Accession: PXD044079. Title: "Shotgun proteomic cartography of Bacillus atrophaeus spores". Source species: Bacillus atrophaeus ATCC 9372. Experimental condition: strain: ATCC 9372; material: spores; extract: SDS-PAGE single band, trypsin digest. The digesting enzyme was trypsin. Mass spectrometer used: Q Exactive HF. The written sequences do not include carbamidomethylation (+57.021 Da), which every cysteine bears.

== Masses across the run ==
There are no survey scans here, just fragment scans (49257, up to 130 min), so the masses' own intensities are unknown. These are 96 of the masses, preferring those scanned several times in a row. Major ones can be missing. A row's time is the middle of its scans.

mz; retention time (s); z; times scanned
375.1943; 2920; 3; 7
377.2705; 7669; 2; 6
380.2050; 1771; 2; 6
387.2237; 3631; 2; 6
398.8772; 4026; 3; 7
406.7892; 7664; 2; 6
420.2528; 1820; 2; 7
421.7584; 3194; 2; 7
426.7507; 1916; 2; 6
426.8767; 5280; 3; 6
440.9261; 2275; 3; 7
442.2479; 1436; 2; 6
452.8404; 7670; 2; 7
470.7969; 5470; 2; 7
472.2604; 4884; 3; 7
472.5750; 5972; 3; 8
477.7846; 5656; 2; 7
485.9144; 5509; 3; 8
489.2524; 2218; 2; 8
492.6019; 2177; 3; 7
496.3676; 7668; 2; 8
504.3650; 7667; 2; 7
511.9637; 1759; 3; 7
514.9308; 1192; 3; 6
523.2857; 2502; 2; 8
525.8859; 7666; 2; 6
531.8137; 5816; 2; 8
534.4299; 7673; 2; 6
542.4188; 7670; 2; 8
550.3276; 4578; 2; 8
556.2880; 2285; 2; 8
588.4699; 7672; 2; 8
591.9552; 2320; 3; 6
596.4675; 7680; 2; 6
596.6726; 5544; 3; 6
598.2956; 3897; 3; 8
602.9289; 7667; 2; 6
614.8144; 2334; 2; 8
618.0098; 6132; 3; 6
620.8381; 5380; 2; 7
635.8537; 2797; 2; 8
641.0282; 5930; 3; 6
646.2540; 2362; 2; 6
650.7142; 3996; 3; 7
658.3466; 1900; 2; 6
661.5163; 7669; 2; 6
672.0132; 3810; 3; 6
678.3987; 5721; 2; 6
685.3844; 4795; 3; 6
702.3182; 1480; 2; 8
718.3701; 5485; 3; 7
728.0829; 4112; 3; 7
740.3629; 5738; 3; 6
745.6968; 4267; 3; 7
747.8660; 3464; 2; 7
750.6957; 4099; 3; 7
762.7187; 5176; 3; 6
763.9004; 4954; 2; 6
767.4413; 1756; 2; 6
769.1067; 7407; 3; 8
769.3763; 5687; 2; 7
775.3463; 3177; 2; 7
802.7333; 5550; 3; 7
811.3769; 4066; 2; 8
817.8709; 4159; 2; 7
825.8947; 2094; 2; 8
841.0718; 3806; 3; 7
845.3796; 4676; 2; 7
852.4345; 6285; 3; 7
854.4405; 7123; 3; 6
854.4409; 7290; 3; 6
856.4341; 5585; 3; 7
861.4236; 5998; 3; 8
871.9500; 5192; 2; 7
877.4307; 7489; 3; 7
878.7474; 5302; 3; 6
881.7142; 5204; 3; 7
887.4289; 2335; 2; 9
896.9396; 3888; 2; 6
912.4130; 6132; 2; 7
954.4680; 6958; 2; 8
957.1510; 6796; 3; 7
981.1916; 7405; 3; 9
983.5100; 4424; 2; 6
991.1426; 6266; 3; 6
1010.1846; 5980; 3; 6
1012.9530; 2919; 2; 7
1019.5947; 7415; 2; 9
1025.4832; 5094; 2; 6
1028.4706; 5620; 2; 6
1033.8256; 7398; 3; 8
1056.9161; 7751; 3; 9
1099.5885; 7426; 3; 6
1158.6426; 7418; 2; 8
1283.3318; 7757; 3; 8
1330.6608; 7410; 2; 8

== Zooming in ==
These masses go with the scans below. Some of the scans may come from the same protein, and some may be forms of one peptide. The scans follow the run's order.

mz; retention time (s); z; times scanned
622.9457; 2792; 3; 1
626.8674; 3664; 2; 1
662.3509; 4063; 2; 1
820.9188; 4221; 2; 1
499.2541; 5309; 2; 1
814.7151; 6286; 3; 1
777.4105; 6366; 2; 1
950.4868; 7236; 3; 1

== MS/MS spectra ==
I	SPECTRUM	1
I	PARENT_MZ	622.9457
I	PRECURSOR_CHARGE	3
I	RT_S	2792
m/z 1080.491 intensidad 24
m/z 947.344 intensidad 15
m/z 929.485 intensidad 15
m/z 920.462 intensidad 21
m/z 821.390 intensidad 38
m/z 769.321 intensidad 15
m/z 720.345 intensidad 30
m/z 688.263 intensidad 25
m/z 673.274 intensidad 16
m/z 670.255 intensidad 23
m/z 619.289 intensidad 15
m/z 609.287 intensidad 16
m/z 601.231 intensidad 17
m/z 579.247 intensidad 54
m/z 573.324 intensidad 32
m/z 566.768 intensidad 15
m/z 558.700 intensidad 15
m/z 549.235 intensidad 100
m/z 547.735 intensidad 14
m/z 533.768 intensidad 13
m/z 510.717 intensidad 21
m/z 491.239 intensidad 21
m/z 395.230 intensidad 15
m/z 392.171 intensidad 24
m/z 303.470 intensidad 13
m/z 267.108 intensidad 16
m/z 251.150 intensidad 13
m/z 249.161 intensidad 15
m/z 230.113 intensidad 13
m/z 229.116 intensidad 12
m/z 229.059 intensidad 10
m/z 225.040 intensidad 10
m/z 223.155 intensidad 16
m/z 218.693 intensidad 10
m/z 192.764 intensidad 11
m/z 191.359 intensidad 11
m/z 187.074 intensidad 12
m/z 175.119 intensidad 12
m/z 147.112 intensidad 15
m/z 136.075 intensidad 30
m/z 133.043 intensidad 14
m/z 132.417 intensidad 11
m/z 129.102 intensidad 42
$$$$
Leading candidate: HEYGNSVCVTTQVGCR (prob. 0.99)
From: Probable dual-specificity RNA methyltransferase RlmN (rlmN, A0ABN3ZBD7)
Fragment annotation: {"175.119": "y(1)", "392.171": "y(3)", "491.239": "y(4)", "619.289": "y(5)", "720.345": "y(6)", "821.390": "y(7)", "920.462": "y(8)", "1080.491": "y(9)", "267.108": "b(2)", "601.231": "b(5)", "688.263": "b(6)", "670.255": "b(6)-H2O", "769.321": "b(7)-H2O", "133.043": "immonium C(cam)", "136.075": "immonium Y"}

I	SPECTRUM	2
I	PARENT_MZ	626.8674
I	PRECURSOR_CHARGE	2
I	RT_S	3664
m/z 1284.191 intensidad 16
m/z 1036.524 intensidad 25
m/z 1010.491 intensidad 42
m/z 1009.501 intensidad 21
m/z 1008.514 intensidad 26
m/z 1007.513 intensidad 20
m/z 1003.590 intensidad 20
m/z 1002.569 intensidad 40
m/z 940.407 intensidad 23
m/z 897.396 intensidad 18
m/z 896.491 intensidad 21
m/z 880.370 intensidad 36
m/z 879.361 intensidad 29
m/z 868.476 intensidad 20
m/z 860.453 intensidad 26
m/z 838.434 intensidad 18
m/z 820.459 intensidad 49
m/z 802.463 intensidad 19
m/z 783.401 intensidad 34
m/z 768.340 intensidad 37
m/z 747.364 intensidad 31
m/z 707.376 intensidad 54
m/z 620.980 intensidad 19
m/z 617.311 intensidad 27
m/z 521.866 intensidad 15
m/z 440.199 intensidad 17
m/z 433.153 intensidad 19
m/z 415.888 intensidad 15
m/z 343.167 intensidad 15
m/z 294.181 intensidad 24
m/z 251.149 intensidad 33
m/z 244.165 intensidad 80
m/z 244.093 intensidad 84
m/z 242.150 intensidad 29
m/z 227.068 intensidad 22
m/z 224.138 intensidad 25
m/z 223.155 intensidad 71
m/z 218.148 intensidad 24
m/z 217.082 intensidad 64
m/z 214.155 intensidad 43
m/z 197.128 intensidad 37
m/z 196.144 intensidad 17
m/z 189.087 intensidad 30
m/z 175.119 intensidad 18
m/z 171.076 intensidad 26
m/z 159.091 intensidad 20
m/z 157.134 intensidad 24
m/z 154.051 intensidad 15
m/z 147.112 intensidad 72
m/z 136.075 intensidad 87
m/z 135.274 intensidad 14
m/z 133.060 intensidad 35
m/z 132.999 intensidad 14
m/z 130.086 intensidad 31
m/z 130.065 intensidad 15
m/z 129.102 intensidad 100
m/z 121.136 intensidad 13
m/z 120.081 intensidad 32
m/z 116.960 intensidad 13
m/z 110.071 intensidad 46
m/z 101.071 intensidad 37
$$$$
Leading candidate: HITVSTSGIIPK (prob. 0.99)
From: Probable dual-specificity RNA methyltransferase RlmN (rlmN, A0ABN3ZBD7)
Fragment annotation: {"147.112": "y(1)", "244.165": "y(2)", "802.463": "y(8)", "1002.569": "y(10)", "251.149": "b(2)", "783.401": "b(8)", "896.491": "b(9)", "129.102": "y(1)-H2O", "130.086": "y(1)-NH3", "223.155": "a(2)", "110.071": "immonium H"}

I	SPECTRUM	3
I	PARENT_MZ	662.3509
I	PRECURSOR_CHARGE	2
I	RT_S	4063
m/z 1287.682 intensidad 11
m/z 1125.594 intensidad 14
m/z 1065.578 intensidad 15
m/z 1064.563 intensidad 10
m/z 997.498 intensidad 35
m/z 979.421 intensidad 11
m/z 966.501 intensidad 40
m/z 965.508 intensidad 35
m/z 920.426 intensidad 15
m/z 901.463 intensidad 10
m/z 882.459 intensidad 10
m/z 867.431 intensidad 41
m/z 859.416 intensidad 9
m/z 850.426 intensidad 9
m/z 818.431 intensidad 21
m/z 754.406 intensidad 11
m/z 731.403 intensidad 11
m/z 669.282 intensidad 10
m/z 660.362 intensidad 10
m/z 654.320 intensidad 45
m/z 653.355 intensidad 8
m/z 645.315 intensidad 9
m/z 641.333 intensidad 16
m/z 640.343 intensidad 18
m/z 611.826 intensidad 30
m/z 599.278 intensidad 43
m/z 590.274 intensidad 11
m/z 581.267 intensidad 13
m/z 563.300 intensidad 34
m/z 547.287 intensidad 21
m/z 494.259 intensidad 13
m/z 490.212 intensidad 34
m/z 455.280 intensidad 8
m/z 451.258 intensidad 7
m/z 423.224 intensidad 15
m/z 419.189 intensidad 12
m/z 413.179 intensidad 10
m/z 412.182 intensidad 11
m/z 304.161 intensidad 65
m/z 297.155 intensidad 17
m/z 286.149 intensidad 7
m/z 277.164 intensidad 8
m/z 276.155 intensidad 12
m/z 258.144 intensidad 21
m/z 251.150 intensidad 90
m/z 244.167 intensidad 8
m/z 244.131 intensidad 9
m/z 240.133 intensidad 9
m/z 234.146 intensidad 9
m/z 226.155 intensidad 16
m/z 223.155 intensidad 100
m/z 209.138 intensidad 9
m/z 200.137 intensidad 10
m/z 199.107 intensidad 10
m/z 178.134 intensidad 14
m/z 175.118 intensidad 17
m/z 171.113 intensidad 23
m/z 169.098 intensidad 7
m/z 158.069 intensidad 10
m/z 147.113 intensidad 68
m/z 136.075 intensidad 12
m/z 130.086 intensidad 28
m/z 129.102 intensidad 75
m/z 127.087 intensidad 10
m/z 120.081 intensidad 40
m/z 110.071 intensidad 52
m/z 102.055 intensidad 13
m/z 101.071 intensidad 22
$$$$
Leading candidate: TPKDQIFAFEK (prob. 0.99)
From: Probable dual-specificity RNA methyltransferase RlmN (rlmN, A0ABN3ZBD7)
Fragment annotation: {"147.113": "y(1)", "276.155": "y(2)", "423.224": "y(3)", "494.259": "y(4)", "641.333": "y(5)", "754.406": "y(6)", "997.498": "y(8)", "1125.594": "y(9)", "563.300": "y(9)++", "611.826": "y(10)++", "199.107": "b(2)", "129.102": "y(1)-H2O", "130.086": "y(1)-NH3", "258.144": "y(2)-H2O", "171.113": "a(2)", "101.071": "immonium Q", "102.055": "immonium E", "120.081": "immonium F"}
Looks chimeric with: HLPAQDEQVFSAIKDER, 3+, precursor 661.67. Ions: y(1) 175.118, b(2) 251.150, y(2) 304.161, y(3) 419.189, y(6) 731.403, y(7) 818.431, y(8) 965.508

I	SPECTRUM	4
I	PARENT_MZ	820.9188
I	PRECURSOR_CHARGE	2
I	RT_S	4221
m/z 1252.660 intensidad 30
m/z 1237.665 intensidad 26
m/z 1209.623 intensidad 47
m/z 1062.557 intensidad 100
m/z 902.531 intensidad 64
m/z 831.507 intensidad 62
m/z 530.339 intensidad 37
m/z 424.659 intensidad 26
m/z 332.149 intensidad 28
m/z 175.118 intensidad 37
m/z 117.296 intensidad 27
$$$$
Leading candidate: IGCTFCASTLGGLKR (prob. 0.90)
From: Probable dual-specificity RNA methyltransferase RlmN (rlmN, A0ABN3ZBD7)
Fragment annotation: {"175.118": "y(1)", "530.339": "y(5)", "831.507": "y(8)", "902.531": "y(9)", "1062.557": "y(10)", "1209.623": "y(11)"}

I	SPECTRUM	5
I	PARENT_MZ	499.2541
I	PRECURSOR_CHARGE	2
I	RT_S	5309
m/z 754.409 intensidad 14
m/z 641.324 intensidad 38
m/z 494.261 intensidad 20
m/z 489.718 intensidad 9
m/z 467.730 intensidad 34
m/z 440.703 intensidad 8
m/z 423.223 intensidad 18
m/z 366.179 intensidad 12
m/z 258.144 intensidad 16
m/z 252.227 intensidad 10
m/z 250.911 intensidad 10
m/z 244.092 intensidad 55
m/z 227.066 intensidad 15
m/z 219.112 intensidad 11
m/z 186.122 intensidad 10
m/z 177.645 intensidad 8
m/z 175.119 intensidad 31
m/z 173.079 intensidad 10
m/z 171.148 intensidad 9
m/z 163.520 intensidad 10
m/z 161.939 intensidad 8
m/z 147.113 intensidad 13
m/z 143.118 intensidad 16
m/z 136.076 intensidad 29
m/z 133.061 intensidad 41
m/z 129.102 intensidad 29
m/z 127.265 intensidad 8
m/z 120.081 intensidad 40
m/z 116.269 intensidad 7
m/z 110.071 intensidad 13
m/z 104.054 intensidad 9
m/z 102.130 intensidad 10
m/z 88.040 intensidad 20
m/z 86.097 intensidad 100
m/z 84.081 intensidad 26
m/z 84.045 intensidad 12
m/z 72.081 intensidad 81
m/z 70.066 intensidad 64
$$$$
Compared with scan 3, the neutral mass is about 326.19 Da lighter. The peaks in common include that scan's y(1), y(3), y(4), y(5) and y(6).
Leading candidate: DQIFAFEK (prob. 0.99)
From: Probable dual-specificity RNA methyltransferase RlmN (rlmN, A0ABN3ZBD7)
Fragment annotation: {"147.113": "y(1)", "423.223": "y(3)", "494.261": "y(4)", "641.324": "y(5)", "754.409": "y(6)", "244.092": "b(2)", "129.102": "y(1)-H2O", "258.144": "y(2)-H2O", "227.066": "b(2)-NH3", "88.040": "a(1)", "366.179": "int(FAF)", "84.045": "immonium E-H2O", "84.081": "immonium K-NH3", "86.097": "immonium L/I", "120.081": "immonium F"}

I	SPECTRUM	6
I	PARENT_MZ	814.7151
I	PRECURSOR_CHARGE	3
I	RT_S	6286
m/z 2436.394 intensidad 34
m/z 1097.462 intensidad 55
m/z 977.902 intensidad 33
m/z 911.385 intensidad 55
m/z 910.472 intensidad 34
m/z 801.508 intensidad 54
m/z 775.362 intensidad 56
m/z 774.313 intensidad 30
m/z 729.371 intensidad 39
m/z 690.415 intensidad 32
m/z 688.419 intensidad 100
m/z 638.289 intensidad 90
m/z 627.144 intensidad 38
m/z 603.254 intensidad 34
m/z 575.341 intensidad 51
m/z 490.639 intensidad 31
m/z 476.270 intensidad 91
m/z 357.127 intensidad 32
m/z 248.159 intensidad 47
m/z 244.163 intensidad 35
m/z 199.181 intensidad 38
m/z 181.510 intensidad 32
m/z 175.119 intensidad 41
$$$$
Leading candidate: HTGDNLTGDGEGDDEQILVDLTK (prob. 0.90)
From: Stress adaptation protein (BATR1942_20075, A0ABM5M413)
Fragment annotation: {"248.159": "y(2)", "476.270": "y(4)", "575.341": "y(5)", "688.419": "y(6)", "801.508": "y(7)", "638.289": "b(6)", "911.385": "b(9)", "1097.462": "b(11)"}

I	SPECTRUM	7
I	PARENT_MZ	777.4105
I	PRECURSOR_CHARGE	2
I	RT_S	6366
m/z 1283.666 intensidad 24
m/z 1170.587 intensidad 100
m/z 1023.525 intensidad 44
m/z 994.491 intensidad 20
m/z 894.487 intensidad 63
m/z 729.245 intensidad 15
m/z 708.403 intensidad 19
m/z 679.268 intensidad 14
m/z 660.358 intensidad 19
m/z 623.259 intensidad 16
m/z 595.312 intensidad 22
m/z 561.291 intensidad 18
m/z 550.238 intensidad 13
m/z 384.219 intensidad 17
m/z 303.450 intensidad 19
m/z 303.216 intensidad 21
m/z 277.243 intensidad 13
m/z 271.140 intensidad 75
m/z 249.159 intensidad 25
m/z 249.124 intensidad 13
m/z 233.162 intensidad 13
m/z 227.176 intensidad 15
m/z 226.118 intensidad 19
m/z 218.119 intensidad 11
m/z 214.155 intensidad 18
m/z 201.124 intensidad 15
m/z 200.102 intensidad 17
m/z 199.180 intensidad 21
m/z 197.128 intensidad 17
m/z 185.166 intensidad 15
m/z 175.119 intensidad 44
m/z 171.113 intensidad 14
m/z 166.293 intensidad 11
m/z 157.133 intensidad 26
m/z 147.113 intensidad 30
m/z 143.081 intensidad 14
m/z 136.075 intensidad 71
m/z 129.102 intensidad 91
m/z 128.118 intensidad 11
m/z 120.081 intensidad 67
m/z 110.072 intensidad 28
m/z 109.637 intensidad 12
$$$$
Leading candidate: AAQIFEWLYEKR (prob. 0.99)
From: Probable dual-specificity RNA methyltransferase RlmN (rlmN, A0ABN3ZBD7)
Fragment annotation: {"175.119": "y(1)", "303.216": "y(2)", "595.312": "y(4)", "708.403": "y(5)", "894.487": "y(6)", "1023.525": "y(7)", "1170.587": "y(8)", "1283.666": "y(9)", "143.081": "b(2)", "271.140": "b(3)", "384.219": "b(4)", "200.102": "int(AQ)", "120.081": "immonium F", "136.075": "immonium Y"}

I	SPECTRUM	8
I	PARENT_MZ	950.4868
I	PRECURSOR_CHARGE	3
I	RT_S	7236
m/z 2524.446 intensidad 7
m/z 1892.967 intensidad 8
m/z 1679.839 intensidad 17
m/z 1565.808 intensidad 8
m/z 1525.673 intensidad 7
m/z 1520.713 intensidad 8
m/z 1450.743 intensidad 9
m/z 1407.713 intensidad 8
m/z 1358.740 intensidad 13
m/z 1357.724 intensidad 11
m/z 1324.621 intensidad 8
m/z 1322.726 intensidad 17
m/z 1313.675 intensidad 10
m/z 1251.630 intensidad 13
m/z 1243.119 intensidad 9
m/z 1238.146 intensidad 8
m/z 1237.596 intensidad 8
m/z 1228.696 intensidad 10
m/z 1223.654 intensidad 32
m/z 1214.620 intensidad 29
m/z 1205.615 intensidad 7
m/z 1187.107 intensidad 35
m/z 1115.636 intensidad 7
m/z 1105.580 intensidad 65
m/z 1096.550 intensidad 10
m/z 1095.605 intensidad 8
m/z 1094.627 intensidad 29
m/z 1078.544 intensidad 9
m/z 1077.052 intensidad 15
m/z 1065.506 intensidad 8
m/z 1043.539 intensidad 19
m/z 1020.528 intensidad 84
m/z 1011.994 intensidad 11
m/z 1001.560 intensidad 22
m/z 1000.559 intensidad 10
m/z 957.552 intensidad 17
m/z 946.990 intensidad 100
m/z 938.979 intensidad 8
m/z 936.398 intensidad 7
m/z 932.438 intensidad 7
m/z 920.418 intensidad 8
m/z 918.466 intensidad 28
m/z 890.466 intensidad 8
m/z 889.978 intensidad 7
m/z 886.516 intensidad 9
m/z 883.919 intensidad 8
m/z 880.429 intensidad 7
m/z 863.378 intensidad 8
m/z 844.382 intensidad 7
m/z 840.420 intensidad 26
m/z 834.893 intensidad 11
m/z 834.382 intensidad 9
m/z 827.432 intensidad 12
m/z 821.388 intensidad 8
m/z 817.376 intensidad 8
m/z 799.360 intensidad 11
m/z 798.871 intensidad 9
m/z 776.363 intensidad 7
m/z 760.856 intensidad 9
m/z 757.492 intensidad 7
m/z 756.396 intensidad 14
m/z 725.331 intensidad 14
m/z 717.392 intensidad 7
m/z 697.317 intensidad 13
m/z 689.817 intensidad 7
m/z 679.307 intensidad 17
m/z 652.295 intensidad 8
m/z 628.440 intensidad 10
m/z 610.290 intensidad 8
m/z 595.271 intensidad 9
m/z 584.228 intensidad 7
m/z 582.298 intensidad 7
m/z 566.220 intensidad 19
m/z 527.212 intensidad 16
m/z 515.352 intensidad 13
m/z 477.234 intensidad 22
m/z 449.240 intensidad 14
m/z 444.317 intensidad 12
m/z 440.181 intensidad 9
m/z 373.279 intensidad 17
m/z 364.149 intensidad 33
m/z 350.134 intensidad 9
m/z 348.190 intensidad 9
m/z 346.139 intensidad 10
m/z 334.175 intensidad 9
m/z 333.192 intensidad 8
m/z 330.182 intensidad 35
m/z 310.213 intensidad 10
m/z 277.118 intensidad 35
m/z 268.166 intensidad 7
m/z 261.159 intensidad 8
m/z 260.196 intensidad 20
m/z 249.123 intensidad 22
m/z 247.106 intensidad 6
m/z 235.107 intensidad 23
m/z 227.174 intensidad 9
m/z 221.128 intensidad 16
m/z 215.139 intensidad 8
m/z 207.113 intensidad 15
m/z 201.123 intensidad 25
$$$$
Leading candidate: ISFEYGLFGGVNDQVEHAEELAALLK (prob. 0.99)
From: Probable dual-specificity RNA methyltransferase RlmN (rlmN, A0ABN3ZBD7)
Fragment annotation: {"260.196": "y(2)", "373.279": "y(3)", "444.317": "y(4)", "515.352": "y(5)", "628.440": "y(6)", "757.492": "y(7)", "886.516": "y(8)", "957.552": "y(9)", "1094.627": "y(10)", "1223.654": "y(11)", "1322.726": "y(12)", "1565.808": "y(14)", "1679.839": "y(15)", "840.420": "y(15)++", "889.978": "y(16)++", "918.466": "y(17)++", "1892.967": "y(18)", "946.990": "y(18)++", "1020.528": "y(19)++", "1077.052": "y(20)++", "1105.580": "y(21)++", "1187.107": "y(22)++", "1251.630": "y(23)++", "201.123": "b(2)", "348.190": "b(3)", "477.234": "b(4)", "697.317": "b(6)", "717.392": "y(13)-NH3++", "1011.994": "y(19)-NH3++", "1096.550": "y(21)-H2O++", "1243.119": "y(23)-NH3++", "330.182": "b(3)-H2O", "679.307": "b(6)-H2O", "449.240": "a(4)", "207.113": "int(SF-CO)", "227.174": "int(LL)", "235.107": "int(SF)", "249.123": "int(FE-CO)", "261.159": "int(LF)", "277.118": "int(FE)", "334.175": "int(YGL)", "346.139": "int(SFE-H2O)", "350.134": "int(EYG)", "364.149": "int(SFE)", "440.181": "int(FEY)", "527.212": "int(SFEY)"}

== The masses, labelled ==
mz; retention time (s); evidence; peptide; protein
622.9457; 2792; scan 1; HEYGNSVCVTTQVGCR; rlmN
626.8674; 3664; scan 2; HITVSTSGIIPK; rlmN
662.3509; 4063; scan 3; TPKDQIFAFEK; rlmN
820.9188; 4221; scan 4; IGCTFCASTLGGLKR; rlmN
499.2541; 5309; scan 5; DQIFAFEK; rlmN
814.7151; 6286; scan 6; HTGDNLTGDGEGDDEQILVDLTK; Stress adaptation protein (A0ABM5M413)
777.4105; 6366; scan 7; AAQIFEWLYEKR; rlmN
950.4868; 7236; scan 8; ISFEYGLFGGVNDQVEHAEELAALLK; rlmN

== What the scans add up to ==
- Scans 1, 2, 3, 4, 5, 7 and 8: 7 peptides of Probable dual-specificity RNA methyltransferase RlmN (rlmN, A0ABN3ZBD7). These scans cover residues 42-53, 112-142, 204-215, 270-295 and 317-327 of its 363 residues.